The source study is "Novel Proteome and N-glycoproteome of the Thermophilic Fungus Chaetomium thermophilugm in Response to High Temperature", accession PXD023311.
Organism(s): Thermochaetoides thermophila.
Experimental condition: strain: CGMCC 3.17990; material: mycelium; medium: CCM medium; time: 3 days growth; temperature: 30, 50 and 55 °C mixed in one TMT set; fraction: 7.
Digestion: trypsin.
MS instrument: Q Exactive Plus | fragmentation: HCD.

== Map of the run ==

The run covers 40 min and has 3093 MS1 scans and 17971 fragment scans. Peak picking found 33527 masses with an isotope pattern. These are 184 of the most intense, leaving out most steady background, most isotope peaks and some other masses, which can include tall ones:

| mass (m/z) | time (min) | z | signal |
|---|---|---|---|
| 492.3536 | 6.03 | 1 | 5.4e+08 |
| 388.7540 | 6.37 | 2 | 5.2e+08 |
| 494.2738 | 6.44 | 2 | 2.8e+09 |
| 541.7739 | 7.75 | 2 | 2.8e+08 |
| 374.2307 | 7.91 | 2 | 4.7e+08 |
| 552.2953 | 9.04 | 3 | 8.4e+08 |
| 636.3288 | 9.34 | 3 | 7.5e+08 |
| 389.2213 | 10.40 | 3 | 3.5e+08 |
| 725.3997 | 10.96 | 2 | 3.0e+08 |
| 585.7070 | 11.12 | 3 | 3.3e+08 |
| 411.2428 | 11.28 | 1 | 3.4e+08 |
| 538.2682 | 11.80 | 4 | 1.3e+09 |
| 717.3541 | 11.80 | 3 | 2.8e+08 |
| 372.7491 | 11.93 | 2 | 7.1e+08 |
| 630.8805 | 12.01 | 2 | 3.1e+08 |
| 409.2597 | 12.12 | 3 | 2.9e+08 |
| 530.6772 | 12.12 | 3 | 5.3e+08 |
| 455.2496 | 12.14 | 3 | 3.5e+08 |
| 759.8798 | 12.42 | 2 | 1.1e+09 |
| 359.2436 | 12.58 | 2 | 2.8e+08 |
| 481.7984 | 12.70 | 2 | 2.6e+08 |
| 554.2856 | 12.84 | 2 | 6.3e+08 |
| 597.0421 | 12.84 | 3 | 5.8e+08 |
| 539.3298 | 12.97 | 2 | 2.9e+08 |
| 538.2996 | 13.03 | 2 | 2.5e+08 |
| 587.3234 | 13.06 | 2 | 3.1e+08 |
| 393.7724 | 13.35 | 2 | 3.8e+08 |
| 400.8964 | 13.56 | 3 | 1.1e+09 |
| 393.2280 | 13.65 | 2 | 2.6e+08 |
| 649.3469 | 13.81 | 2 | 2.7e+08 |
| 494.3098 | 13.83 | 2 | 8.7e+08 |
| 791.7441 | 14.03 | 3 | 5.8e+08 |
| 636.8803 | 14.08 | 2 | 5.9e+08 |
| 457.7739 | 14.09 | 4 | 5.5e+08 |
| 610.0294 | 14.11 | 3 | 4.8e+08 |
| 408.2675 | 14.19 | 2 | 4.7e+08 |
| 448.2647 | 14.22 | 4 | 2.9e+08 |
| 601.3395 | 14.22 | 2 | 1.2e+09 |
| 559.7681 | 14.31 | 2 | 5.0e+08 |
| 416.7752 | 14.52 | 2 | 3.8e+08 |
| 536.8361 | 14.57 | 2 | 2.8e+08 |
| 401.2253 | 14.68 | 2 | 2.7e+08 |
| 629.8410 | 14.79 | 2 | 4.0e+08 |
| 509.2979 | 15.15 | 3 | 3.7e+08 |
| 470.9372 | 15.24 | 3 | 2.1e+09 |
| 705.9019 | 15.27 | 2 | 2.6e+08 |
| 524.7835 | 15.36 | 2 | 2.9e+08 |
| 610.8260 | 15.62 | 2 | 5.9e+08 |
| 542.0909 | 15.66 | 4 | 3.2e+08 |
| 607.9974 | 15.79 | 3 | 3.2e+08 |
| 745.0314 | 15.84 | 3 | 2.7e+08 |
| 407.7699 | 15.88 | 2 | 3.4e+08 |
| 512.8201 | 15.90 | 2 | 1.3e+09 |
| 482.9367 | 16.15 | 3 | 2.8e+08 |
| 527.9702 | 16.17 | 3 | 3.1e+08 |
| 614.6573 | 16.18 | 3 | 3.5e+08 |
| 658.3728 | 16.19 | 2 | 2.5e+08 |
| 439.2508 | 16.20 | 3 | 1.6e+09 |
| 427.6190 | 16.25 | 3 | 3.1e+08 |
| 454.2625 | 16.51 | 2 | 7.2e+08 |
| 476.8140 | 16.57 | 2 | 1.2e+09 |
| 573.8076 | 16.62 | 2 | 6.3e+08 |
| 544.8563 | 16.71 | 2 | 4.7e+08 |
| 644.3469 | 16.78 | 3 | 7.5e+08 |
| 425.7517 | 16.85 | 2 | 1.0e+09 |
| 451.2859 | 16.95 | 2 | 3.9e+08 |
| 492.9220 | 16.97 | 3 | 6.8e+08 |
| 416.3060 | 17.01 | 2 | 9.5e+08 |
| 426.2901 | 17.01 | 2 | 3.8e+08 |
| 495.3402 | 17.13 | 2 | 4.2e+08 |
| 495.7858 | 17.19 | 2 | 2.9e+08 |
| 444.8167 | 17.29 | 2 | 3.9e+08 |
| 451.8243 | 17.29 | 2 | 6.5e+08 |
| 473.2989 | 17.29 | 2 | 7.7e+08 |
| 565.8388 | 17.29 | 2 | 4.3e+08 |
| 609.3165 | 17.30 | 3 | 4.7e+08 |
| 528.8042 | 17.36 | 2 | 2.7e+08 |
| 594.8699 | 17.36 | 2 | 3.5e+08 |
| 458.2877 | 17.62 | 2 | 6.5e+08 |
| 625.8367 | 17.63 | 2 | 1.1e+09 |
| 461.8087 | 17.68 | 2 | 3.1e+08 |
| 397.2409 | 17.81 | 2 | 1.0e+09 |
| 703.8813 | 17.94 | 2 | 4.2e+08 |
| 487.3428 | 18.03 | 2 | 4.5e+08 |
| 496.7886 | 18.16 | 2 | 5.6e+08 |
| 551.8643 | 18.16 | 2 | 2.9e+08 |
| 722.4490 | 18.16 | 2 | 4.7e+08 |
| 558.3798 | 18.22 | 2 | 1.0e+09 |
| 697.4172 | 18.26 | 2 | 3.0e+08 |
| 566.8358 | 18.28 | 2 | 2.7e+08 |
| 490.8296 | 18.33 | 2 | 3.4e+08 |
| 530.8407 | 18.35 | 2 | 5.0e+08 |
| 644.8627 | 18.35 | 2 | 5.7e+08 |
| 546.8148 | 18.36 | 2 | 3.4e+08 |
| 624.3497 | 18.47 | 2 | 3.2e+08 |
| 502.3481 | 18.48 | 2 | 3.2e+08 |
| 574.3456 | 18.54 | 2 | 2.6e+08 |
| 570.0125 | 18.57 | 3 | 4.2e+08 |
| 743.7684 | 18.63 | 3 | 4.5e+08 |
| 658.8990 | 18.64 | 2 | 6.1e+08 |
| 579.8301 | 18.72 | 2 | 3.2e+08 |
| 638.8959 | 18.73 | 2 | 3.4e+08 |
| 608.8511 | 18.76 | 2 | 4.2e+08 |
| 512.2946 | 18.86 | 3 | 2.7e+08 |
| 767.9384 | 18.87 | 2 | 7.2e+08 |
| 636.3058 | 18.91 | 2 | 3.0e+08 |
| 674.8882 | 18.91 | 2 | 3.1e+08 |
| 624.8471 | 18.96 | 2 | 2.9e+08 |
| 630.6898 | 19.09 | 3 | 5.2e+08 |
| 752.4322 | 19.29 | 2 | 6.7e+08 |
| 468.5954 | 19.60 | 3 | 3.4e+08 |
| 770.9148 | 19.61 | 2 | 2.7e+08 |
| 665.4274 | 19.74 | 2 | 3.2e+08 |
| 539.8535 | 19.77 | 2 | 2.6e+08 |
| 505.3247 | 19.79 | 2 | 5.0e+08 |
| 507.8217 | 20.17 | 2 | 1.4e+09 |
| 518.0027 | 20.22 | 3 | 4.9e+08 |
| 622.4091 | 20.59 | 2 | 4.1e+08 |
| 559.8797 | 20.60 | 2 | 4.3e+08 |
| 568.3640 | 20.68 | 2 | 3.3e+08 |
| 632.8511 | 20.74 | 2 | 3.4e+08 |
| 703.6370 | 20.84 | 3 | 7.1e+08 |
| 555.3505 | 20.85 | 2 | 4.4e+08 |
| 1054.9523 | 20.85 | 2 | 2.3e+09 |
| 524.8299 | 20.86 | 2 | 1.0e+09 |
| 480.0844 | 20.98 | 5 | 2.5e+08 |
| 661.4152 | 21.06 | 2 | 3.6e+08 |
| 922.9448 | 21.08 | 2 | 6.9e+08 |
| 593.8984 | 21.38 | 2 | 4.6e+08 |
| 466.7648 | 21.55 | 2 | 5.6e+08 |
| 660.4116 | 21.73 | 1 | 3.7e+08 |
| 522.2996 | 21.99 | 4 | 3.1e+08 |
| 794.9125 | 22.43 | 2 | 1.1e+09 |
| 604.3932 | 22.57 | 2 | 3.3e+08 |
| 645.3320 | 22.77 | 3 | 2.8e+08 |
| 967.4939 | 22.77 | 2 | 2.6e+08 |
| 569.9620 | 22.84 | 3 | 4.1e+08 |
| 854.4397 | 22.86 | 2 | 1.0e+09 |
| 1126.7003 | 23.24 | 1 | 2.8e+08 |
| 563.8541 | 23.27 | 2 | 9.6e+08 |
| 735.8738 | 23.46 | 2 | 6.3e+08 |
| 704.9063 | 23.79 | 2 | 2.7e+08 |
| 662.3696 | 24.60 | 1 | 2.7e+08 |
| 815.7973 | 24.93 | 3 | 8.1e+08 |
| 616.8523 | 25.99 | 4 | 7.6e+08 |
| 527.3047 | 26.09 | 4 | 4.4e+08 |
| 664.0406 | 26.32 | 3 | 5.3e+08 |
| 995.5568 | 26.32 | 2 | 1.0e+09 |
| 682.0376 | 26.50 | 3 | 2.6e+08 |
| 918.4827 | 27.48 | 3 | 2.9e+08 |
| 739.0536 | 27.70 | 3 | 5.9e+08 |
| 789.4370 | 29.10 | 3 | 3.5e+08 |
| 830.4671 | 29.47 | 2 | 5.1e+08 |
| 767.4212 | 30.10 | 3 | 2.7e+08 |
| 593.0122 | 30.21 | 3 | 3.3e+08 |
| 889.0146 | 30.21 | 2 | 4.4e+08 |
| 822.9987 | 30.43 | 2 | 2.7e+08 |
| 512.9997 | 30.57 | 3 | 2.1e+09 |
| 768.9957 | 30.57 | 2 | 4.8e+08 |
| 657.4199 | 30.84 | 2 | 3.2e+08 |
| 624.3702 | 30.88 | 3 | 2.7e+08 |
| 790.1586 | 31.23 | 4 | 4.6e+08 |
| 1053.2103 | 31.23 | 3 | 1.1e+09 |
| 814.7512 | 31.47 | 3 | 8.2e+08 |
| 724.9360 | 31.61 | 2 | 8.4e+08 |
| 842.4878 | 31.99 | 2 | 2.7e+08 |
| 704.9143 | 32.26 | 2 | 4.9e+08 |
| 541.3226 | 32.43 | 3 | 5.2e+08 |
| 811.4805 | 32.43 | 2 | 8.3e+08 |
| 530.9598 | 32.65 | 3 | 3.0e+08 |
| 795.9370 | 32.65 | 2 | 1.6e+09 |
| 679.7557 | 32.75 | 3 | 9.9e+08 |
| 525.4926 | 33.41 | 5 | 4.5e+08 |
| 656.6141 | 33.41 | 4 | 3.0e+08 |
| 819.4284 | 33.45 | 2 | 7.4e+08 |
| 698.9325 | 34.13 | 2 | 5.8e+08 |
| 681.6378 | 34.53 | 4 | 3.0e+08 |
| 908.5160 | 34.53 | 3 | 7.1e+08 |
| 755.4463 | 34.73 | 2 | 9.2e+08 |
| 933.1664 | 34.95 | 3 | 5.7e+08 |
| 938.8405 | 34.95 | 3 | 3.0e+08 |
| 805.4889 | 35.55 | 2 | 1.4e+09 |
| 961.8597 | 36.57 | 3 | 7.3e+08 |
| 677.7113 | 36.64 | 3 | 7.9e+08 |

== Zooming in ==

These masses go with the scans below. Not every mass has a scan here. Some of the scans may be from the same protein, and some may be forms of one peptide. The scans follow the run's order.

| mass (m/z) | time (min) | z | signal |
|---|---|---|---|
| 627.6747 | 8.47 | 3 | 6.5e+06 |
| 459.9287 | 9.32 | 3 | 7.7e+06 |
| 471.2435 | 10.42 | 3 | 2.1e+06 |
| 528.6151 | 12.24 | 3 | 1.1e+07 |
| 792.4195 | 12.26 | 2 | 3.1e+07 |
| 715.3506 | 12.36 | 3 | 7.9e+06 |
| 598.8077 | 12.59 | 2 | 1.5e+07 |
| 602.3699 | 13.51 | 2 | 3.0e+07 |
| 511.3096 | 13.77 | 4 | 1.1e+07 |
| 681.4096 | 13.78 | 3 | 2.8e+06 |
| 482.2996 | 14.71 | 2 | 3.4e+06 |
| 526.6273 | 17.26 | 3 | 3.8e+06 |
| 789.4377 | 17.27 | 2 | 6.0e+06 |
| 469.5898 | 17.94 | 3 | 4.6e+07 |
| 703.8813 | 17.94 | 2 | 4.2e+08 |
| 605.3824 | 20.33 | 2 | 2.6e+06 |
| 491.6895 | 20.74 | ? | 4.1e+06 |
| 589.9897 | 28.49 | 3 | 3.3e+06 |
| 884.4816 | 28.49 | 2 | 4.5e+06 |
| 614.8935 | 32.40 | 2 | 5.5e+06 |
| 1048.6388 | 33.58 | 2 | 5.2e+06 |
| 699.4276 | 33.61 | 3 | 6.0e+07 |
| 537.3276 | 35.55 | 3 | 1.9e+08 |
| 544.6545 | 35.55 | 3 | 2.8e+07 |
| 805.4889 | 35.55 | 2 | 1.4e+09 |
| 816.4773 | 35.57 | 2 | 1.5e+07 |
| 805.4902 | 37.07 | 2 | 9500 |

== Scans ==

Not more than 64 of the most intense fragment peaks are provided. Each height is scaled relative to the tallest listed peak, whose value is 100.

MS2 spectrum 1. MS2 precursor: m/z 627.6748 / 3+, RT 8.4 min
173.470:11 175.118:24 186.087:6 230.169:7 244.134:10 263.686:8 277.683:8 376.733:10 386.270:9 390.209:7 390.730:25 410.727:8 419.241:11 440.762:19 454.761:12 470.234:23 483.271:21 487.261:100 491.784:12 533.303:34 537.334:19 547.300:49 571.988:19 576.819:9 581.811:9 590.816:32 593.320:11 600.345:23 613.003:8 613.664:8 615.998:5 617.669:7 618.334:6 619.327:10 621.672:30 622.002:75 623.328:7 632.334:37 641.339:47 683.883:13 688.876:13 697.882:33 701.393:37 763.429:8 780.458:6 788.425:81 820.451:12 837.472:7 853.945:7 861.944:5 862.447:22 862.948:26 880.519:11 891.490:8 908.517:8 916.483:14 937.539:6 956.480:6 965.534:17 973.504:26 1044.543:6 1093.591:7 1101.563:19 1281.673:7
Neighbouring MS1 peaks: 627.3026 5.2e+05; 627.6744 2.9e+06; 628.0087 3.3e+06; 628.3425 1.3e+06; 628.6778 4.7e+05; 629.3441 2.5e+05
Fragment matches: 175.118 y1 +R; 390.209 y3 +SQ; 487.261 y4 +P; 244.134 y4 2+; 600.345 y5 +L; 701.393 y6 +T; 788.425 y7 +S; 916.483 y8 +Q; 973.504 y9 +G; 1044.543 y10 +A; 1101.563 y11 +G; 386.270 b1 +(tmt)-R; 277.683 b3 2+ +PA; 780.458 b5 +PE; 390.730 b5 2+; 837.472 b6 +G; 419.241 b6 2+; 908.517 b7 +A; 454.761 b7 2+; 965.534 b8 +G; 483.271 b8 2+; 1093.591 b9 +Q; 547.300 b9 2+; 590.816 b10 2+ +S; 1281.673 b11 +T; 641.339 b11 2+; 697.882 b12 2+ +L; 853.945 b15 2+ +PSQ; 470.234 y4-NH3; 956.480 y9-NH3; 537.334 b3-NH3; 763.429 b5-NH3; 820.451 b6-NH3; 410.727 b6-NH3 2+; 891.490 b7-NH3; 581.811 b10-H2O 2+; 632.334 b11-H2O 2+; 688.876 b12-H2O 2+; 880.519 a7; 937.539 a8; 621.672 parent-H2O 3+; 622.002 parent-NH3 3+; 186.087 internal GQ; 230.169 tag ion
ID: (tmt)-RPAPEGAGQSTLPSQR, high, 99%

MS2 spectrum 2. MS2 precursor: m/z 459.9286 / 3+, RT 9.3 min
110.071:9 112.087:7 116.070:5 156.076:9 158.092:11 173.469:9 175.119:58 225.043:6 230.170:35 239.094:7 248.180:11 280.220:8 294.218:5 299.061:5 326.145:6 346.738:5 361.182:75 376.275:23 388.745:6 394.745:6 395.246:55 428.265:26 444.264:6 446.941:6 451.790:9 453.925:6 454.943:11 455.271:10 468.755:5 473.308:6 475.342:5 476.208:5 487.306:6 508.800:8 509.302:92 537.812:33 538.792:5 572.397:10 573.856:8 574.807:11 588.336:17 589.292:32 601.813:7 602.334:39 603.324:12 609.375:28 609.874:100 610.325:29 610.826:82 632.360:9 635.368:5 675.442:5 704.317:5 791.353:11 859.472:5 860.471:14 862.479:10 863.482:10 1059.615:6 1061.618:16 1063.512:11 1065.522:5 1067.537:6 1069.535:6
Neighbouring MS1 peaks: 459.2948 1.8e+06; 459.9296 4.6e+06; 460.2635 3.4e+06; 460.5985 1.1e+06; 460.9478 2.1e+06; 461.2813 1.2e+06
Fragment matches: 175.119 y1 +R; 361.182 y3 +GE; 476.208 y4 +D; 589.292 y5 +L; 704.317 y6 +D; 791.353 y7 +S; 294.218 b1 2+ +(tmt)-K(tmt); 395.246 b3 2+ +SD; 451.790 b4 2+ +L; 509.302 b5 2+ +D; 537.812 b6 2+ +G; 602.334 b7 2+ +E; 158.092 y1-NH3; 453.925 parent-H2O 3+; 112.087 immonium R-NH3; 230.170 tag ion
ID: (tmt)-K(tmt)SDLDGER, high, 99%

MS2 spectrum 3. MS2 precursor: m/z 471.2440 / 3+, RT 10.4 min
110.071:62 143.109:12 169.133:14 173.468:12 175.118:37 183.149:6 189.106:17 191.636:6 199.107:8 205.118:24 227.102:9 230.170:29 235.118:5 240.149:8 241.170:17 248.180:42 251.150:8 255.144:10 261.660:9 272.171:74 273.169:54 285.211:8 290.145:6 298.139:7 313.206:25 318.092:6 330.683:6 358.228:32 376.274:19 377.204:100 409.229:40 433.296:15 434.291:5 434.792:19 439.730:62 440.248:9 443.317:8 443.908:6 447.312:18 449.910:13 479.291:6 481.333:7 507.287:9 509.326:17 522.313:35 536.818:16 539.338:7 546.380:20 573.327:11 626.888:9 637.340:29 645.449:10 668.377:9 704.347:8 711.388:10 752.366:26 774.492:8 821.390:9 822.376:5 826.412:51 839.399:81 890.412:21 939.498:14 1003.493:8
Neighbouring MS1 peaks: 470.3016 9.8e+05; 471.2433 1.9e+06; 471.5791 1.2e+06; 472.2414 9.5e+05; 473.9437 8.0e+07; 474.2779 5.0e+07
Fragment matches: 175.118 y1 +R; 272.171 y2 +P; 409.229 y3 +H; 205.118 y3 2+; 522.313 y4 +L; 261.660 y4 2+; 637.340 y5 +D; 752.366 y6 +D; 839.399 y7 +S; 377.204 b1 +(tmt)-M(ox); 573.327 b3 +PV; 890.412 b6 +SDD; 1003.493 b7 +L; 255.144 y2-NH3; 821.390 y7-H2O; 822.376 y7-NH3; 509.326 b3-CH4SO; 711.388 b5-CH4SO; 826.412 b6-CH4SO; 939.498 b7-CH4SO; 449.910 parent-CH4SO 3+; 235.118 internal HP; 251.150 internal LH; 318.092 internal SDD; 110.071 immonium H; 230.170 tag ion
ID: (tmt)-M(ox)PVSDDLHPR, high, 99%

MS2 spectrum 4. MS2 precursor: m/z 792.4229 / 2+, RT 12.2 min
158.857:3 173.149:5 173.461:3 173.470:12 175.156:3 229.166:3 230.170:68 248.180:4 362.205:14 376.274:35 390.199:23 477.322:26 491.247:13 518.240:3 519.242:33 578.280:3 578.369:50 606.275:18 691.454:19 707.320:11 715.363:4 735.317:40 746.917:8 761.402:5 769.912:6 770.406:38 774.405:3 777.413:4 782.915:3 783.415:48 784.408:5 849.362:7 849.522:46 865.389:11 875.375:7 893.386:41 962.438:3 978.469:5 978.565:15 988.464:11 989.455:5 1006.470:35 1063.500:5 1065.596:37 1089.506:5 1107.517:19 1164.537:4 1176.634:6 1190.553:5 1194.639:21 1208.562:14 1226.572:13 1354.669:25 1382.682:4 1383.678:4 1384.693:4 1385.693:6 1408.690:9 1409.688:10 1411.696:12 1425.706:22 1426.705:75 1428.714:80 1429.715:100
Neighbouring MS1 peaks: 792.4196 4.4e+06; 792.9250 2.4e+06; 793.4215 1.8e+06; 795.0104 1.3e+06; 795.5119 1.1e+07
Fragment matches: 376.274 y1 +K(tmt); 477.322 y2 +T; 578.369 y3 +T; 691.454 y4 +I; 849.522 y6 +GT; 978.565 y7 +E; 1065.596 y8 +S; 1194.639 y9 +E; 390.199 b1 +(tmt)-C(cam); 519.242 b2 +E; 606.275 b3 +S; 735.317 b4 +E; 893.386 b6 +GT; 1006.470 b7 +I; 1107.517 b8 +T; 1208.562 b9 +T; 1176.634 y9-H2O; 875.375 b6-H2O; 988.464 b7-H2O; 1089.506 b8-H2O; 1190.553 b9-H2O; 362.205 a1; 491.247 a2; 578.280 a3; 707.320 a4; 865.389 a6; 978.469 a7; 783.415 parent-H2O 2+; 230.170 tag ion
ID: (tmt)-C(cam)ESEGTITTK(tmt), high, 99%

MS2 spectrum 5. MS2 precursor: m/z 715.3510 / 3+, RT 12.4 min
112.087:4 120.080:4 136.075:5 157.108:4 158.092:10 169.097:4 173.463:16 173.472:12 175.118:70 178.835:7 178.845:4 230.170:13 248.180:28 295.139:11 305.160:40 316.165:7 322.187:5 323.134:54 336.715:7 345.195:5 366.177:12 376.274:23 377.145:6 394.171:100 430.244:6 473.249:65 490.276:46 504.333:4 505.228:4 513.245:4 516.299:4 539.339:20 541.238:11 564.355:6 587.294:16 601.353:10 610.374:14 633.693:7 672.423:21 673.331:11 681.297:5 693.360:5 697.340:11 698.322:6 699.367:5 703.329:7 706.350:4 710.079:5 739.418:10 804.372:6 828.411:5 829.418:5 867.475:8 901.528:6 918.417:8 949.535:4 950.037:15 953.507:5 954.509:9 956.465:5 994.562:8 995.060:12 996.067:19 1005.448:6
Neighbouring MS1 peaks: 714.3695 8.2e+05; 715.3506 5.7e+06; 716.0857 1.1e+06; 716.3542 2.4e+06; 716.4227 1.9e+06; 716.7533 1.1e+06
Fragment matches: -
ID: unknown

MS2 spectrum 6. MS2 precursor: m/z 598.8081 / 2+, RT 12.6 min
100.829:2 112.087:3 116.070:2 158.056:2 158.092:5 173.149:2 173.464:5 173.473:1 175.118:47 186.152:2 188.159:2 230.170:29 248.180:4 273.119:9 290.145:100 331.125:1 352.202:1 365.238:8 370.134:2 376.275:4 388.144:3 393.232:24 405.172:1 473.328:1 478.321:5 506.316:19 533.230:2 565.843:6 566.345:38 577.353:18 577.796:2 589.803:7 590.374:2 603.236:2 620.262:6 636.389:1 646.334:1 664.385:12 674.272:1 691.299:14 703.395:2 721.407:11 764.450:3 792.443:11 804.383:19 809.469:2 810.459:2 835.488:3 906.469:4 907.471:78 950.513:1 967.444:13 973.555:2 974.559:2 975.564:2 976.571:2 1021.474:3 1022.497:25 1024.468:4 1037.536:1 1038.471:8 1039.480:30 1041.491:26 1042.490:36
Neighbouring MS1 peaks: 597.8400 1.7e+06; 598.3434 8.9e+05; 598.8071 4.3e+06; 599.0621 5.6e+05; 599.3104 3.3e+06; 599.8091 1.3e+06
Fragment matches: 175.118 y1 +R; 290.145 y2 +D; 405.172 y3 +D; 533.230 y5 +GA; 620.262 y6 +S; 691.299 y7 +A; 804.383 y8 +L; 393.232 b1 +(tmt)-Y; 506.316 b2 +L; 577.353 b3 +A; 664.385 b4 +S; 721.407 b5 +G; 792.443 b6 +A; 907.471 b7 +D; 1022.497 b8 +D; 158.092 y1-NH3; 273.119 y2-NH3; 388.144 y3-NH3; 603.236 y6-NH3; 674.272 y7-NH3; 703.395 b5-H2O; 365.238 a1; 478.321 a2; 636.389 a4; 764.450 a6; 589.803 parent-H2O 2+; 331.125 internal SGAD; 112.087 immonium R-NH3; 230.170 tag ion
ID: (tmt)-YLASGADDR, high, 99%

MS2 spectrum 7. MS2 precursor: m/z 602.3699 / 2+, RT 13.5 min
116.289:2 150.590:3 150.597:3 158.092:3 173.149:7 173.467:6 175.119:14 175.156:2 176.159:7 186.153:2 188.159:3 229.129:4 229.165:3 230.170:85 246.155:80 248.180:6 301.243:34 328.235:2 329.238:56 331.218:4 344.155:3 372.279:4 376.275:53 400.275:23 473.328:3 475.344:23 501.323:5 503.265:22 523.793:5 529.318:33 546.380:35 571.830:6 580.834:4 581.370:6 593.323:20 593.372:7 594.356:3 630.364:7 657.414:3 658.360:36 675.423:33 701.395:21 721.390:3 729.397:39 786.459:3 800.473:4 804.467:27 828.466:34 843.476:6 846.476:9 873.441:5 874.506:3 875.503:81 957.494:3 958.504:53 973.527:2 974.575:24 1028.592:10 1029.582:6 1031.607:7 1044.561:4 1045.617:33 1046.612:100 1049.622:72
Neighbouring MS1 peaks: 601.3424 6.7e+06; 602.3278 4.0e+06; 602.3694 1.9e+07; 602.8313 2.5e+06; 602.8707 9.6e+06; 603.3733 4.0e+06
Fragment matches: 376.275 y1 +K(tmt); 475.344 y2 +V; 546.380 y3 +A; 675.423 y4 +E; 804.467 y5 +E; 875.503 y6 +A; 329.238 b1 +(tmt)-V; 400.275 b2 +A; 529.318 b3 +E; 658.360 b4 +E; 729.397 b5 +A; 828.466 b6 +V; 657.414 y4-H2O; 786.459 y5-H2O; 301.243 a1; 372.279 a2; 501.323 a3; 630.364 a4; 800.473 a6; 230.170 tag ion
ID: (tmt)-VAEEAVK(tmt), high, 99%
Probable co-eluting peptide: (tmt)-TGDVGALDAR, 2+, precursor 602.33. Ions: 175.119 y1; 246.155 y2; 503.265 b3; 701.395 y7; 843.476 b7; 873.441 y9; 958.504 b8

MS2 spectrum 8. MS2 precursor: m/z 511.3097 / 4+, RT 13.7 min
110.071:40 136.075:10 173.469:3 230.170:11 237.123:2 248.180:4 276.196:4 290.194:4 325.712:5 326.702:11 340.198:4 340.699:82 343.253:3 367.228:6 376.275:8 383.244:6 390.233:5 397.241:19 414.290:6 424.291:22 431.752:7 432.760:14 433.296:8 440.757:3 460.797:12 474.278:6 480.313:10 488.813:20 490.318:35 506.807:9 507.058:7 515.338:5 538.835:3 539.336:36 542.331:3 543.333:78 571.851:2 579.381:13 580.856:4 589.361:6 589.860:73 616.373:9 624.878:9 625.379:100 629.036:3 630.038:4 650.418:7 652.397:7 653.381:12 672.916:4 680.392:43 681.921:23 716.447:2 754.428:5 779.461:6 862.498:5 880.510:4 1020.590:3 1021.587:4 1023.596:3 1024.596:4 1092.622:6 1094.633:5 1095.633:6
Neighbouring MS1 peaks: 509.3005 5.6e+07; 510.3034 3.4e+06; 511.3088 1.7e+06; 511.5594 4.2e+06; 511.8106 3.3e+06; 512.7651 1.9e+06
Fragment matches: 376.275 y1 +K(tmt); 424.291 y4 2+ +GGK(tmt); 488.813 y5 2+ +E; 539.336 y6 2+ +T; 589.860 y7 2+ +T; 625.379 y8 2+ +A; 681.921 y9 2+ +L; 343.253 b1 +(tmt)-L; 414.290 b2 +A; 543.333 b3 +E; 680.392 b4 +H; 340.699 b4 2+; 397.241 b5 2+ +L; 432.760 b6 2+ +A; 580.856 y7-H2O 2+; 616.373 y8-H2O 2+; 672.916 y9-H2O 2+; 474.278 b7-H2O 2+; 515.338 a3; 652.397 a4; 506.807 parent-H2O 4+; 507.058 parent-NH3 4+; 110.071 immonium H; 230.170 tag ion
ID: (tmt)-LAEHLATTEGGK(tmt)K(tmt), high, 98%

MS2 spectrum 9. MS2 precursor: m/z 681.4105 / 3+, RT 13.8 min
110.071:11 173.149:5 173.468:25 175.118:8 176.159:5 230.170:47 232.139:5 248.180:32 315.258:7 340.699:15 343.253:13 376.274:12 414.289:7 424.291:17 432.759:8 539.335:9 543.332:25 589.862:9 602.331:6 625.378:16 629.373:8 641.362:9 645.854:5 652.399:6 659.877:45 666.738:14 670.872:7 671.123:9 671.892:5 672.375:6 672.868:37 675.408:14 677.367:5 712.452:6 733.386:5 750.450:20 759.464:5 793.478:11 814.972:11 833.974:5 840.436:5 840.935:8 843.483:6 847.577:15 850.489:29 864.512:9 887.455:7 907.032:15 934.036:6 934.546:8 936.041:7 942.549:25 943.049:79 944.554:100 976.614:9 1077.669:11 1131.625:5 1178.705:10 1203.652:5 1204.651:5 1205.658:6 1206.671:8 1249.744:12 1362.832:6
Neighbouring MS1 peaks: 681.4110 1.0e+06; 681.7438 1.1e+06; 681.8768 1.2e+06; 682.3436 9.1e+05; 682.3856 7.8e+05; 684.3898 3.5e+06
The same neutral mass as scan 8, at another charge and at about the same time. Shared peaks include scan 8's b3, b4 2+, b6 2+, y1, y4 2+, y6 2+, y7 2+ and y8 2+.
Fragment matches: 376.274 y1 +K(tmt); 847.577 y4 +GGK(tmt); 424.291 y4 2+; 976.614 y5 +E; 1077.669 y6 +T; 539.335 y6 2+; 1178.705 y7 +T; 589.862 y7 2+; 1249.744 y8 +A; 625.378 y8 2+; 1362.832 y9 +L; 750.450 y10 2+ +H; 814.972 y11 2+ +E; 850.489 y12 2+ +A; 343.253 b1 +(tmt)-L; 414.289 b2 +A; 543.332 b3 +E; 340.699 b4 2+ +H; 793.478 b5 +L; 864.512 b6 +A; 432.759 b6 2+; 833.974 b12 2+; 315.258 a1; 675.408 parent-H2O 3+; 110.071 immonium H; 230.170 tag ion
ID: (tmt)-LAEHLATTEGGK(tmt)K(tmt), high, 99%

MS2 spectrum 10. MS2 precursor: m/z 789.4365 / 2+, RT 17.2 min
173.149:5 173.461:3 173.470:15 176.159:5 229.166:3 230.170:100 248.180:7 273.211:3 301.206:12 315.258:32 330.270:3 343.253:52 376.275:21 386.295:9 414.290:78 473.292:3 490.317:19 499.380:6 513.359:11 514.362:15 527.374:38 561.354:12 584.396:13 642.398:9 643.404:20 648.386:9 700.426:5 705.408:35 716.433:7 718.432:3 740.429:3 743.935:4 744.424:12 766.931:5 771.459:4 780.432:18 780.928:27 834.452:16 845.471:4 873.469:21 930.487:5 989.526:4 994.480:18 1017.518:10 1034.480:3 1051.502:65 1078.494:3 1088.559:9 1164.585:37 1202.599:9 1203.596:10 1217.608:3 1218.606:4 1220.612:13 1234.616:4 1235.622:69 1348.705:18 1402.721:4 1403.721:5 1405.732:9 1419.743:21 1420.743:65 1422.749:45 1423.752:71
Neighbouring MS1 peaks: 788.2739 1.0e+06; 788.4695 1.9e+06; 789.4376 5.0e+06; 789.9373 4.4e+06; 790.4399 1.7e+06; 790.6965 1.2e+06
Fragment matches: 376.275 y1 +K(tmt); 490.317 y2 +N; 561.354 y3 +A; 648.386 y4 +S; 705.408 y5 +G; 834.452 y6 +E; 994.480 y7 +C(cam); 1051.502 y8 +G; 1164.585 y9 +L; 1235.622 y10 +A; 343.253 b1 +(tmt)-I; 414.290 b2 +A; 527.374 b3 +L; 584.396 b4 +G; 744.424 b5 +C(cam); 873.469 b6 +E; 930.487 b7 +G; 1017.518 b8 +S; 1088.559 b9 +A; 1202.599 b10 +N; 473.292 y2-NH3; 1034.480 y8-NH3; 1217.608 y10-H2O; 1218.606 y10-NH3; 315.258 a1; 386.295 a2; 499.380 a3; 716.433 a5; 845.471 a6; 989.526 a8; 780.432 parent-H2O 2+; 780.928 parent-NH3 2+; 230.170 tag ion; 1203.596 b10 13C
ID: (tmt)-IALGC(cam)EGSANK(tmt), high, 99%

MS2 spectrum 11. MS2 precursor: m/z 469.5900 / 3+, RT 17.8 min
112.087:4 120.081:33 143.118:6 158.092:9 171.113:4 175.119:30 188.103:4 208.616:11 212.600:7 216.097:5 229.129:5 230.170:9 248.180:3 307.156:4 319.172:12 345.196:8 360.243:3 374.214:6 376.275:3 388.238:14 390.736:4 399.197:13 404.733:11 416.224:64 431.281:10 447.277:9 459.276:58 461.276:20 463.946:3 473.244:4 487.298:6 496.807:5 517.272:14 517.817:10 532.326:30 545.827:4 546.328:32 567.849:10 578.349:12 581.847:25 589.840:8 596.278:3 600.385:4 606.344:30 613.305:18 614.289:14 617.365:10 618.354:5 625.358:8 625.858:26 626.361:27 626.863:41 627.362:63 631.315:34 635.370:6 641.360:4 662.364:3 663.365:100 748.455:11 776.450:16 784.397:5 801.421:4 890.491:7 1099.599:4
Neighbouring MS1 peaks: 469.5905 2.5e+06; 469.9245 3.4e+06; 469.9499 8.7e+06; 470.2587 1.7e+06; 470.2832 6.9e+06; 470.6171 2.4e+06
Fragment matches: 175.119 y1 +R; 319.172 y3 +GS; 416.224 y4 +P; 208.616 y4 2+; 517.272 y5 +T; 631.315 y6 +N; 801.421 y8 +GL; 388.238 b2 +(tmt)-GT; 459.276 b3 +A; 606.344 b4 +F; 663.365 b5 +G; 776.450 b6 +L; 890.491 b7 +N; 158.092 y1-NH3; 399.197 y4-NH3; 613.305 y6-H2O; 614.289 y6-NH3; 307.156 y6-H2O 2+; 784.397 y8-NH3; 360.243 a2; 431.281 a3; 578.349 a4; 635.370 a5; 748.455 a6; 143.118 internal GL-CO; 171.113 internal GL; 188.103 internal NT-CO; 216.097 internal NT; 112.087 immonium R-NH3; 120.081 immonium F; 230.170 tag ion
ID: (tmt)-GTAFGLNTPGSR, high, 99%

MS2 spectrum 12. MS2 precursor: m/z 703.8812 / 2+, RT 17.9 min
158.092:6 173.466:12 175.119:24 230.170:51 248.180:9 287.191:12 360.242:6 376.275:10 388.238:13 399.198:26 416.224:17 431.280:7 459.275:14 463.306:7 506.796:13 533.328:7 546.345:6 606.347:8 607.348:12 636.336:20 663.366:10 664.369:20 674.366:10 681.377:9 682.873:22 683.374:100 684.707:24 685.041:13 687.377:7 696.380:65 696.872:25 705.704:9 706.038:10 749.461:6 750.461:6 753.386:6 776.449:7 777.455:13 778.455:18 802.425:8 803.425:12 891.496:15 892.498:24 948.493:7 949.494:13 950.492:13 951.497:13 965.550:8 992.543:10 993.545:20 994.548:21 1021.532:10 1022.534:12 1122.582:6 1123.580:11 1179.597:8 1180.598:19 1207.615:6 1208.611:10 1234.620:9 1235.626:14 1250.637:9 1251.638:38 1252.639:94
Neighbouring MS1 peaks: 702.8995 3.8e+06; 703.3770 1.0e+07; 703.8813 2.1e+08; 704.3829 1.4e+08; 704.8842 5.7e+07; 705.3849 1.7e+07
Same neutral mass as scan 11, at another charge and at about the same time. The peaks in common include scan 11's b2, b3, b4, b5, b6, y1 and y4.
Fragment matches: 175.119 y1 +R; 416.224 y4 +PGS; 948.493 y9; 287.191 b1 +(tmt)-G; 388.238 b2 +T; 459.275 b3 +A; 606.347 b4 +F; 663.366 b5 +G; 776.449 b6 +L; 158.092 y1-NH3; 399.198 y4-NH3; 360.242 a2; 431.280 a3; 230.170 tag ion
ID: (tmt)-GTAFGLNTPGSR, fairly high, 90%

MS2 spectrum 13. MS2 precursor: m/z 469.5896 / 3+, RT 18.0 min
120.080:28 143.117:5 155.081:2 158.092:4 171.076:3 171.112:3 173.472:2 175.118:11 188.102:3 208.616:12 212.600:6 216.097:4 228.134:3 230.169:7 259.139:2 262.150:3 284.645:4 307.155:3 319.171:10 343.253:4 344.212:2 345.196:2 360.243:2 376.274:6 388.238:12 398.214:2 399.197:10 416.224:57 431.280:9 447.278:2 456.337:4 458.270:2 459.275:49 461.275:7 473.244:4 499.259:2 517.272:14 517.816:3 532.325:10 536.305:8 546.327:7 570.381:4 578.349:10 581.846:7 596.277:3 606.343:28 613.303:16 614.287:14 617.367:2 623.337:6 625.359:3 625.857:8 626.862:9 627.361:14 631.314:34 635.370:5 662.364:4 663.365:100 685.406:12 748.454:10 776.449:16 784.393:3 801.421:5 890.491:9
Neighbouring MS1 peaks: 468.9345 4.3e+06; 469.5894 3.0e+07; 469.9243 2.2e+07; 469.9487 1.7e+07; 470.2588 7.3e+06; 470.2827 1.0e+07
The same neutral mass as scan 12, at another charge and at about the same time. Shared peaks include scan 12's b2, b3, b4, b5, b6, y1 and y4.
Fragment matches: 175.118 y1 +R; 262.150 y2 +S; 319.171 y3 +G; 416.224 y4 +P; 208.616 y4 2+; 517.272 y5 +T; 259.139 y5 2+; 631.314 y6 +N; 801.421 y8 +GL; 388.238 b2 +(tmt)-GT; 459.275 b3 +A; 606.343 b4 +F; 663.365 b5 +G; 776.449 b6 +L; 890.491 b7 +N; 158.092 y1-NH3; 398.214 y4-H2O; 399.197 y4-NH3; 499.259 y5-H2O; 613.303 y6-H2O; 614.287 y6-NH3; 307.155 y6-H2O 2+; 784.393 y8-NH3; 360.243 a2; 431.280 a3; 578.349 a4; 635.370 a5; 748.454 a6; 143.117 internal GL-CO; 155.081 internal PG; 171.112 internal GL; 188.102 internal NT-CO; 216.097 internal NT; 228.134 internal LN; 120.080 immonium F; 230.169 tag ion
ID: (tmt)-GTAFGLNTPGSR, high, 99%

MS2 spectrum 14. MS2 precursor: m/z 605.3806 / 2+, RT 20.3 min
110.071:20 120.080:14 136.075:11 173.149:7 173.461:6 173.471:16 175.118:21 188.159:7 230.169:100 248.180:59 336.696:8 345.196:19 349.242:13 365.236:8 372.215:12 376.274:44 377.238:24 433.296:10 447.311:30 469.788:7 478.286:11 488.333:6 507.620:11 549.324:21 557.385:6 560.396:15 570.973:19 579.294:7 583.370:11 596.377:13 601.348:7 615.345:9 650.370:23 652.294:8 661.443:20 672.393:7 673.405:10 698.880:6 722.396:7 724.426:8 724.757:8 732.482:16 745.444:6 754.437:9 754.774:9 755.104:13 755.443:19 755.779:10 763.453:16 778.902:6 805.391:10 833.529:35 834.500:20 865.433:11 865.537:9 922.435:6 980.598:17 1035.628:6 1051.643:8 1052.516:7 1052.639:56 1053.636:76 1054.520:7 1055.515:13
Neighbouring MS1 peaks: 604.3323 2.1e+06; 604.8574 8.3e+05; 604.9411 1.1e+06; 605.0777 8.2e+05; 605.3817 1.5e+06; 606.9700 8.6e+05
Fragment matches: 376.274 y1 +K(tmt); 447.311 y2 +A; 560.396 y3 +I; 661.443 y4 +T; 732.482 y5 +A; 833.529 y6 +T; 377.238 b1 +(tmt)-F; 478.286 b2 +T; 549.324 b3 +A; 650.370 b4 +T; 763.453 b5 +I; 834.500 b6 +A; 745.444 b5-H2O; 349.242 a1; 596.377 parent-H2O 2+; 120.080 immonium F; 230.169 tag ion
ID: (tmt)-FTATIAK(tmt), high, 99%

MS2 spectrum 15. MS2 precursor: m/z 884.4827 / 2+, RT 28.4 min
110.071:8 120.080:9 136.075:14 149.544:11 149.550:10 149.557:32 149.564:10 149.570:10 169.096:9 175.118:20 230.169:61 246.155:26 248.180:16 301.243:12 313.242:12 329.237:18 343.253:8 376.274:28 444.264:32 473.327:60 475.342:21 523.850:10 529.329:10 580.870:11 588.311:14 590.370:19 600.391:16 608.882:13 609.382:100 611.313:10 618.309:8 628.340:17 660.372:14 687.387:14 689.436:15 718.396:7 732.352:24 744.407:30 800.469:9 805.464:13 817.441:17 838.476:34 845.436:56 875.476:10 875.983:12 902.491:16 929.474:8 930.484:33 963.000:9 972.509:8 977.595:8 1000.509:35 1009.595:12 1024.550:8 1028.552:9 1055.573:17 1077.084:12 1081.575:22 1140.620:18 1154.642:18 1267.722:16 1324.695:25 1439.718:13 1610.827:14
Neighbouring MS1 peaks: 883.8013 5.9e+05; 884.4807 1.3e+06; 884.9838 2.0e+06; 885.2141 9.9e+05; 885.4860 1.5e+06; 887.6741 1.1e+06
Fragment matches: 175.118 y1 +R; 246.155 y2 +A; 628.340 y6; 838.476 y8 +PL; 1024.550 y9 +W; 1081.575 y10 +G; 1324.695 y13 +GSV; 1439.718 y14 +D; 329.237 b1 +(tmt)-V; 444.264 b2 +D; 588.311 b4 +GS; 687.387 b5 +V; 744.407 b6 +G; 930.484 b7 +W; 1140.620 b9 +PL; 611.313 y6-NH3; 301.243 a1; 902.491 a7; 875.476 parent-H2O 2+; 230.169 tag ion; 875.983 parent-H2O 2+ 13C
ID: (tmt)-VDGSVGWPLPGVEAR, high, 99%

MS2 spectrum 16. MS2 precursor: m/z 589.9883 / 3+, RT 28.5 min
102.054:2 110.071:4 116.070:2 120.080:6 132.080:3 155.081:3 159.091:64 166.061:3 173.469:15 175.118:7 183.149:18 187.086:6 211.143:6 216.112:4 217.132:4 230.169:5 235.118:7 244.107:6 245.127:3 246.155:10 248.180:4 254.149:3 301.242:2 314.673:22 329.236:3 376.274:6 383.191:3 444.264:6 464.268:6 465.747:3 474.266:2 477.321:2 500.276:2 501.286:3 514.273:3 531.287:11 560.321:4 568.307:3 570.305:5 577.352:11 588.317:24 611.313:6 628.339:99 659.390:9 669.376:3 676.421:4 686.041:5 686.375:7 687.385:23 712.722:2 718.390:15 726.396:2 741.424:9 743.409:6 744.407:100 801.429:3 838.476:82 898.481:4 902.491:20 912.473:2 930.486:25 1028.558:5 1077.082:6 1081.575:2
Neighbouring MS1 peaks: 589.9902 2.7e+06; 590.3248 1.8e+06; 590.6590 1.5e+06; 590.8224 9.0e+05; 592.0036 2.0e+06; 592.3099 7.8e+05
The same neutral mass as scan 15, in a different charge state and at about the same time. Recurring here: scan 15's b5, b6, b7, y1, y2, y6, y8 and y10.
Fragment matches: 175.118 y1 +R; 246.155 y2 +A; 474.266 y4 +VE; 531.287 y5 +G; 628.339 y6 +P; 314.673 y6 2+; 741.424 y7 +L; 838.476 y8 +P; 1081.575 y10 +GW; 329.236 b1 +(tmt)-V; 444.264 b2 +D; 501.286 b3 +G; 588.317 b4 +S; 687.385 b5 +V; 744.407 b6 +G; 930.486 b7 +W; 611.313 y6-NH3; 570.305 b4-H2O; 669.376 b5-H2O; 726.396 b6-H2O; 912.473 b7-H2O; 301.242 a1; 560.321 a4; 659.390 a5; 902.491 a7; 155.081 internal PG; 183.149 internal PL-CO; 211.143 internal PL; 216.112 internal GW-CO; 244.107 internal GW; 254.149 internal PGV; 383.191 internal PGVE; 102.054 immonium E; 159.091 immonium W; 230.169 tag ion
ID: (tmt)-VDGSVGWPLPGVEAR, high, 99%

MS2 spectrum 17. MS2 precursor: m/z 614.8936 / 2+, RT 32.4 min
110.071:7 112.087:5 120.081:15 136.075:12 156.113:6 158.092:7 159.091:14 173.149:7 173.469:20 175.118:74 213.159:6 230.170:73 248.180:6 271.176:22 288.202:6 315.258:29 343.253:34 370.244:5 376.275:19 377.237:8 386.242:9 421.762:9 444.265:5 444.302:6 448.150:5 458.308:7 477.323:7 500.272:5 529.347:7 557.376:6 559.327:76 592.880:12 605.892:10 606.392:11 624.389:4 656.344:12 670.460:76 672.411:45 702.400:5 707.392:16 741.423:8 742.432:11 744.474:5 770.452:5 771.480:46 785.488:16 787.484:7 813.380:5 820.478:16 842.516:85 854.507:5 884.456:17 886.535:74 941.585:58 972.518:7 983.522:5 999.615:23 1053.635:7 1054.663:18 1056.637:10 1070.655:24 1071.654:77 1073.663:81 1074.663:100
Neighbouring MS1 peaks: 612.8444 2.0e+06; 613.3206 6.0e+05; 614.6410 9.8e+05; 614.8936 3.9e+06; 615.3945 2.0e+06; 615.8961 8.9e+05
Fragment matches: 175.118 y1 +R; 288.202 y2 +L; 458.308 y4 +AV; 557.376 y5 +V; 670.460 y6 +I; 785.488 y7 +D; 886.535 y8 +T; 343.253 b1 +(tmt)-I; 444.302 b2 +T; 559.327 b3 +D; 672.411 b4 +I; 771.480 b5 +V; 842.516 b6 +A; 941.585 b7 +V; 1054.663 b8 +L; 158.092 y1-NH3; 271.176 y2-NH3; 370.244 y3-NH3; 315.258 a1; 605.892 parent-H2O 2+; 213.159 internal IV; 112.087 immonium R-NH3; 230.170 tag ion; 606.392 parent-H2O 2+ 13C
ID: (tmt)-ITDIVAVLR, high, 99%
Probable co-eluting peptide: (tmt)-FLPDLIAGR, 2+, precursor 615.87. Ions: 529.347 y5; 702.400 b4; 741.423 y7; 854.507 y8

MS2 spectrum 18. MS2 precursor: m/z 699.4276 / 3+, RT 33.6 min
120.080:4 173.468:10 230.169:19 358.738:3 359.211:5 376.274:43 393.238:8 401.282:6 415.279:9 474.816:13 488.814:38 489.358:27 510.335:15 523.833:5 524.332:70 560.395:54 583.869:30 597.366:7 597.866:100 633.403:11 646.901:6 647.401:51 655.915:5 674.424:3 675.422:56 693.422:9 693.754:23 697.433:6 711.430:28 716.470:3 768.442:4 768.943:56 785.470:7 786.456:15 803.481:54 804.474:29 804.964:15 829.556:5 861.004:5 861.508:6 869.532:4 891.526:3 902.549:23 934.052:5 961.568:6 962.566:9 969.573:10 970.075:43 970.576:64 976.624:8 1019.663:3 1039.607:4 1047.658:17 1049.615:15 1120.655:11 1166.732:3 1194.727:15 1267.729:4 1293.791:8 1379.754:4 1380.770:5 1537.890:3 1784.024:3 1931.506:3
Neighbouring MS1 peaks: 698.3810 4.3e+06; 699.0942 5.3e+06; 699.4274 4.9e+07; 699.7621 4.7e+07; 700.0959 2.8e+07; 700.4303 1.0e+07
Fragment matches: 376.274 y1 +K(tmt); 489.358 y2 +L; 560.395 y3 +A; 675.422 y4 +D; 803.481 y5 +Q; 902.549 y6 +V; 1049.615 y7 +F; 1120.655 y8 +A; 1267.729 y9 +F; 869.532 y11 2+ +K(tmt)L; 359.211 b1 +(tmt)-E; 716.470 b2 +K(tmt); 358.738 b2 2+; 829.556 b3 +L; 415.279 b3 2+; 976.624 b4 +F; 488.814 b4 2+; 1047.658 b5 +A; 524.332 b5 2+; 1194.727 b6 +F; 597.866 b6 2+; 1293.791 b7 +V; 647.401 b7 2+; 711.430 b8 2+ +Q; 768.943 b9 2+ +D; 861.004 b11 2+ +AL; 785.470 y5-H2O; 786.456 y5-NH3; 393.238 y5-H2O 2+; 1019.663 a5; 1166.732 a6; 693.422 parent-H2O 3+; 693.754 parent-NH3 3+; 120.080 immonium F; 230.169 tag ion; 861.508 b11 2+ 13C
ID: (tmt)-EK(tmt)LFAFVQDALK(tmt), high, 99%

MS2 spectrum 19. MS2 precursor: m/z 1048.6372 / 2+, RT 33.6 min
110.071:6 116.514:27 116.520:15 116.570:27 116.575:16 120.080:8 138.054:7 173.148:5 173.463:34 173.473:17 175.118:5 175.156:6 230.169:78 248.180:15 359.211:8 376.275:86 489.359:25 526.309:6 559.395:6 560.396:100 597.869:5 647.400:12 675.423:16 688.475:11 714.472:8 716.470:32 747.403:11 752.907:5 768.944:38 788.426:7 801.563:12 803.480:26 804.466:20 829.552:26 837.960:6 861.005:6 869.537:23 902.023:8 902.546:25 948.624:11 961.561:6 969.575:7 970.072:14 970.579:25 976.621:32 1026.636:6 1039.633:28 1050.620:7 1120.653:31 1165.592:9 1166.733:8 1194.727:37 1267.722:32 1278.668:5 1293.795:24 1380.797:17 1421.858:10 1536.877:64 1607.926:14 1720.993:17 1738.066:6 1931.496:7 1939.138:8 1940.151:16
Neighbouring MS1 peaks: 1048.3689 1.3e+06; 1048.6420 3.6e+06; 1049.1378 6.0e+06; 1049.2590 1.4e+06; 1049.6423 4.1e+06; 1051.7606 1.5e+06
Same neutral mass as scan 18, in a different charge state and at about the same time. The peaks in common include that scan's y2, y3, y4, y5, y6, y8, y9 and y11 2+.
Fragment matches: 376.275 y1 +K(tmt); 489.359 y2 +L; 560.396 y3 +A; 675.423 y4 +D; 803.480 y5 +Q; 902.546 y6 +V; 1120.653 y8 +AF; 1267.722 y9 +F; 1380.797 y10 +L; 1738.066 y11 +K(tmt); 869.537 y11 2+; 359.211 b1 +(tmt)-E; 716.470 b2 +K(tmt); 829.552 b3 +L; 976.621 b4 +F; 1194.727 b6 +AF; 597.869 b6 2+; 1293.795 b7 +V; 647.400 b7 2+; 1421.858 b8 +Q; 1536.877 b9 +D; 768.944 b9 2+; 1607.926 b10 +A; 804.466 b10 2+; 1720.993 b11 +L; 861.005 b11 2+; 688.475 a2; 801.563 a3; 948.624 a4; 1166.733 a6; 1039.633 parent-H2O 2+; 120.080 immonium F; 230.169 tag ion
ID: (tmt)-EK(tmt)LFAFVQDALK(tmt), high, 99%

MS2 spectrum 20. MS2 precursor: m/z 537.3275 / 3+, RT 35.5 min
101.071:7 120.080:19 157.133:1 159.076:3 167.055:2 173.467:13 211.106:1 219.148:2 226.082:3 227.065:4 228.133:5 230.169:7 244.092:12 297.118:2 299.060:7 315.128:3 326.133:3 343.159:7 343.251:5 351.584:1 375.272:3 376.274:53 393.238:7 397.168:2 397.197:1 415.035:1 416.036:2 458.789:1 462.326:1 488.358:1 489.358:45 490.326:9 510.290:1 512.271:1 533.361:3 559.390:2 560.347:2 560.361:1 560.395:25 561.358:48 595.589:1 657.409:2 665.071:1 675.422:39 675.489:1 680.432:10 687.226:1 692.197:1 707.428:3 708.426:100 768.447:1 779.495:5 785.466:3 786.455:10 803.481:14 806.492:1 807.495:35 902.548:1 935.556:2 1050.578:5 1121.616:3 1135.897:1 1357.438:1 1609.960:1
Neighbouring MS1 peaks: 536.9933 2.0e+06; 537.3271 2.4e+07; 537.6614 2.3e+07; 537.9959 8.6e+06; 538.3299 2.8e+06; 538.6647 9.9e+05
Against scan 19, the neutral mass is about 486.30 Da lighter. Recurring here: that scan's y1, y2, y3, y4, y5 and y6. Shifted by that mass: that scan's b3 to 343.251 (b1 here), b4 to 490.326 (b2 here), b6 to 708.426 (b4 here), b7 to 807.495 (b5 here), b8 to 935.556 (b6 here).
Fragment matches: 376.274 y1 +K(tmt); 489.358 y2 +L; 560.395 y3 +A; 675.422 y4 +D; 803.481 y5 +Q; 902.548 y6 +V; 343.251 b1 +(tmt)-L; 490.326 b2 +F; 561.358 b3 +A; 708.426 b4 +F; 807.495 b5 +V; 935.556 b6 +Q; 1050.578 b7 +D; 1121.616 b8 +A; 657.409 y4-H2O; 785.466 y5-H2O; 786.455 y5-NH3; 393.238 y5-H2O 2+; 462.326 a2; 533.361 a3; 680.432 a4; 779.495 a5; 1609.960 parent; 228.133 internal VQ; 244.092 internal QD; 315.128 internal QDA; 343.159 internal VQD; 101.071 immonium Q; 120.080 immonium F; 230.169 tag ion
ID: (tmt)-LFAFVQDALK(tmt), high, 99%

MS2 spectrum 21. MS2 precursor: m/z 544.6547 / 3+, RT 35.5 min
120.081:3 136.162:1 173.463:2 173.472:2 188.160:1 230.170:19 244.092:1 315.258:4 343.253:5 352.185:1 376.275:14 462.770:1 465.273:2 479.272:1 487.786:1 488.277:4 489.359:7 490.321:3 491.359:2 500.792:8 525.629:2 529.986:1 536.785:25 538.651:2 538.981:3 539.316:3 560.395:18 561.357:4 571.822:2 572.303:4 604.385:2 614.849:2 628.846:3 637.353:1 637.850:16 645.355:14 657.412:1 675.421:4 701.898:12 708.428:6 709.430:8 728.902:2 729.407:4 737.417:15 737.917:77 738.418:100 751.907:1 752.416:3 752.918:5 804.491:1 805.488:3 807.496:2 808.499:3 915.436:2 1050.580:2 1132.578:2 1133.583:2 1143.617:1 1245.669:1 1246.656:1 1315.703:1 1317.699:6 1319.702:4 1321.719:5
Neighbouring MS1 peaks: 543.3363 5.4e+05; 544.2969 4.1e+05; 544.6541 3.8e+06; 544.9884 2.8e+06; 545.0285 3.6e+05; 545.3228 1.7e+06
Compared with scan 20, the neutral mass is about 21.98 Da heavier. Shared peaks include scan 20's b1, b2, b3, b4, b5, y1, y2 and y3.
Fragment matches: 376.275 y1 +K(tmt); 489.359 y2 +L; 560.395 y3 +A; 462.770 y6 2+ +VQD(na); 571.822 y8 2+ +AF; 645.355 y9 2+ +F; 343.253 b1 +(tmt)-L; 490.321 b2 +F; 561.357 b3 +A; 708.428 b4 +F; 807.496 b5 +V; 315.258 a1; 538.651 parent-H2O 3+; 538.981 parent-NH3 3+; 120.081 immonium F; 230.170 tag ion; 539.316 parent-NH3 3+ 13C
ID: (tmt)-LFAFVQDALK(tmt), carrying a sodium ion in place of a proton (+21.982 Da) at an undetermined site, fairly high, 90%

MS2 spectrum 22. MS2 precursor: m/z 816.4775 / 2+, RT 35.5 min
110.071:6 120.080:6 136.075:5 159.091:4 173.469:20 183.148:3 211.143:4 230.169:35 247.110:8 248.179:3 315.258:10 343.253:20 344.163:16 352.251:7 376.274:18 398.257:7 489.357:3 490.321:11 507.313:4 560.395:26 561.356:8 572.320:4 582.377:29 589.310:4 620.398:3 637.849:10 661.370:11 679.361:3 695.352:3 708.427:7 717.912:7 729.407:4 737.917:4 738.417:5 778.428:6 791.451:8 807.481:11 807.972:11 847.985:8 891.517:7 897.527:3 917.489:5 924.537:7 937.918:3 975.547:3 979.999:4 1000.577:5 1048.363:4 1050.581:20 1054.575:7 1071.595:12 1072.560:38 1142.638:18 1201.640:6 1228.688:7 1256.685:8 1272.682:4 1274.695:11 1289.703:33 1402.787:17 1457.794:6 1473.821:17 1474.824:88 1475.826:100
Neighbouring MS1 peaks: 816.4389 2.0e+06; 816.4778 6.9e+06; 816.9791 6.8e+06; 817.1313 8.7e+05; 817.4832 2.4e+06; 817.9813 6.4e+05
Same neutral mass as scan 21, at another charge and at about the same time. Recurring here: that scan's b1, b2, b3, b4, y1, y2 and y3.
Fragment matches: 376.274 y1 +K(tmt); 489.357 y2 +L; 560.395 y3 +A; 924.537 y6 +VQD(na); 1071.595 y7 +F; 1142.638 y8 +A; 1289.703 y9 +F; 343.253 b1 +(tmt)-L; 490.321 b2 +F; 561.356 b3 +A; 708.427 b4 +F; 1072.560 b7 +VQD(na); 1256.685 b9 +AL; 1054.575 y7-NH3; 1272.682 y9-NH3; 315.258 a1; 1228.688 a9; 807.972 parent-NH3 2+; 120.080 immonium F; 230.169 tag ion
ID: (tmt)-LFAFVQDALK(tmt), carrying a sodium ion in place of a proton (+21.982 Da) at an undetermined site, fairly high, 90%

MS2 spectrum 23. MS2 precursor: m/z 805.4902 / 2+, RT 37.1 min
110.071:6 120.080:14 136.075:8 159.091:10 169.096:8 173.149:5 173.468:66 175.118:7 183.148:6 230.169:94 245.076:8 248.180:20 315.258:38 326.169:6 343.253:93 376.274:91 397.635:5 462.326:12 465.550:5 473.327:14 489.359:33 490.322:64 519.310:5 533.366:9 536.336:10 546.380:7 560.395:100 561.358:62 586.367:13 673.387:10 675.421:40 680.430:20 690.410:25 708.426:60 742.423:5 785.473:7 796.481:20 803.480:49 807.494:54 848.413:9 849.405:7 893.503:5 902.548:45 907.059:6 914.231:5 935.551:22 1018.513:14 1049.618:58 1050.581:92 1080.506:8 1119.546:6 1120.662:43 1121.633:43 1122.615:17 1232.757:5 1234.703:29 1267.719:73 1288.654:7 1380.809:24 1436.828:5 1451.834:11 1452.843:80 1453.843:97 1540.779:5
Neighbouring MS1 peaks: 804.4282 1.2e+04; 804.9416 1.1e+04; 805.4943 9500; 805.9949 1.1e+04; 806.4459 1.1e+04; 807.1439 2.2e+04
Same neutral mass as scan 20, at another charge, but 2 min later. The peaks in common include scan 20's b6, b7, y1, y2, y3, y4, y5 and y6.
Fragment matches: 376.274 y1 +K(tmt); 489.359 y2 +L; 560.395 y3 +A; 675.421 y4 +D; 803.480 y5 +Q; 902.548 y6 +V; 1049.618 y7 +F; 1120.662 y8 +A; 1267.719 y9 +F; 343.253 b1 +(tmt)-L; 490.322 b2 +F; 561.358 b3 +A; 708.426 b4 +F; 807.494 b5 +V; 935.551 b6 +Q; 1050.581 b7 +D; 1234.703 b9 +AL; 785.473 y5-H2O; 690.410 b4-H2O; 315.258 a1; 462.326 a2; 533.366 a3; 680.430 a4; 796.481 parent-H2O 2+; 120.080 immonium F; 230.169 tag ion
ID: (tmt)-LFAFVQDALK(tmt), high, 99%

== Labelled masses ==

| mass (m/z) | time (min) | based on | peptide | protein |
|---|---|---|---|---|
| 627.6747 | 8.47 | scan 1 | (tmt)-RPAPEGAGQSTLPSQR | Uncharacterized protein (G0SCU3) |
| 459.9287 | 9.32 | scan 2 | (tmt)-K(tmt)SDLDGER | Uncharacterized protein (G0SCU3) |
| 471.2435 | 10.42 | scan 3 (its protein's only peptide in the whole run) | (tmt)-M(ox)PVSDDLHPR | RmlD-like substrate binding domain-containing protein (G0SAU5) (rests on one peptide) |
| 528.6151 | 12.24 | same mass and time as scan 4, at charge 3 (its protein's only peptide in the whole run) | (tmt)-C(cam)ESEGTITTK(tmt) | Survival factor 1 (G0S4L4) (rests on one peptide) |
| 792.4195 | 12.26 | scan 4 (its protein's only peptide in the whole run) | (tmt)-C(cam)ESEGTITTK(tmt) | Survival factor 1 (G0S4L4) (rests on one peptide) |
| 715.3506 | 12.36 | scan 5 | unlabelled | - |
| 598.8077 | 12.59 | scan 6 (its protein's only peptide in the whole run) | (tmt)-YLASGADDR | Protein HIR (G0SA37) (rests on one peptide) |
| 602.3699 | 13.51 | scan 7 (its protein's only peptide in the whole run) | (tmt)-VAEEAVK(tmt) | Putative NGG1 interacting factor (G0S2E4) (rests on one peptide) |
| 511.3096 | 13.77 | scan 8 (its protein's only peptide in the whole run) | (tmt)-LAEHLATTEGGK(tmt)K(tmt) | DUF1749-domain-containing protein (G0S5F0) (rests on one peptide) |
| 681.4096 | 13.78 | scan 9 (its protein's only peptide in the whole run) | (tmt)-LAEHLATTEGGK(tmt)K(tmt) | DUF1749-domain-containing protein (G0S5F0) (rests on one peptide) |
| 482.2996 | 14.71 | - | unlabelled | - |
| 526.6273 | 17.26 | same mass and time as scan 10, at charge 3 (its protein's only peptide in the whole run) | (tmt)-IALGC(cam)EGSANK(tmt) | N(6)-L-threonylcarbamoyladenine synthase (G0SGV8) (rests on one peptide) |
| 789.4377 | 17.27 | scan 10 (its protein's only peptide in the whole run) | (tmt)-IALGC(cam)EGSANK(tmt) | N(6)-L-threonylcarbamoyladenine synthase (G0SGV8) (rests on one peptide) |
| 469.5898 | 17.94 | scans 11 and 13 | (tmt)-GTAFGLNTPGSR | coproporphyrinogen oxidase (G0RY10) |
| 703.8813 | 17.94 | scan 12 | (tmt)-GTAFGLNTPGSR | coproporphyrinogen oxidase (G0RY10) |
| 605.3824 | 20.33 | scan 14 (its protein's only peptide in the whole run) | (tmt)-FTATIAK(tmt) | alkaline phosphatase (G0S845) (rests on one peptide) |
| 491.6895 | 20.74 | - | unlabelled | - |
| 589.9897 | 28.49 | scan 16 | (tmt)-VDGSVGWPLPGVEAR | Uncharacterized protein (G0SCU3) |
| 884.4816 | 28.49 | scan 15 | (tmt)-VDGSVGWPLPGVEAR | Uncharacterized protein (G0SCU3) |
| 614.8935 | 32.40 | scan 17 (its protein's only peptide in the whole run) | (tmt)-ITDIVAVLR | Cytoskeleton-associated protein (G0SDV9) (rests on one peptide) |
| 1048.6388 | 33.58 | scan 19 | (tmt)-EK(tmt)LFAFVQDALK(tmt) | coproporphyrinogen oxidase (G0RY10) |
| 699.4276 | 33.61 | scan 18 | (tmt)-EK(tmt)LFAFVQDALK(tmt) | coproporphyrinogen oxidase (G0RY10) |
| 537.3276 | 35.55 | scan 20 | (tmt)-LFAFVQDALK(tmt) | coproporphyrinogen oxidase (G0RY10) |
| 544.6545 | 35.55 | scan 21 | (tmt)-LFAFVQDALK(tmt) + a sodium ion in place of a proton (+21.982 Da) (site open) | coproporphyrinogen oxidase (G0RY10) |
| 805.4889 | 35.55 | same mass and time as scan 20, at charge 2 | (tmt)-LFAFVQDALK(tmt) | coproporphyrinogen oxidase (G0RY10) |
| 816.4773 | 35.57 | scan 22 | (tmt)-LFAFVQDALK(tmt) and a sodium ion in place of a proton (+21.982 Da), position not fixed by the fragments | coproporphyrinogen oxidase (G0RY10) |
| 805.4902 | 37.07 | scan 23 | (tmt)-LFAFVQDALK(tmt) | coproporphyrinogen oxidase (G0RY10) |

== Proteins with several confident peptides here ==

- Scans 1, 2, 15 and 16: 3 peptides of Uncharacterized protein (CTHT_0058440, G0SCU3, Chaetomium thermophilum). These scans cover residues 55-62, 350-364 and 436-451 of its 579 residues.
- Scans 11, 12, 13, 18, 19, 20, 21, 22 and 23: 3 peptides of coproporphyrinogen oxidase (CTHT_0005000, G0RY10, Chaetomium thermophilum). These scans cover residues 232-243 and 286-297 of its 337 residues.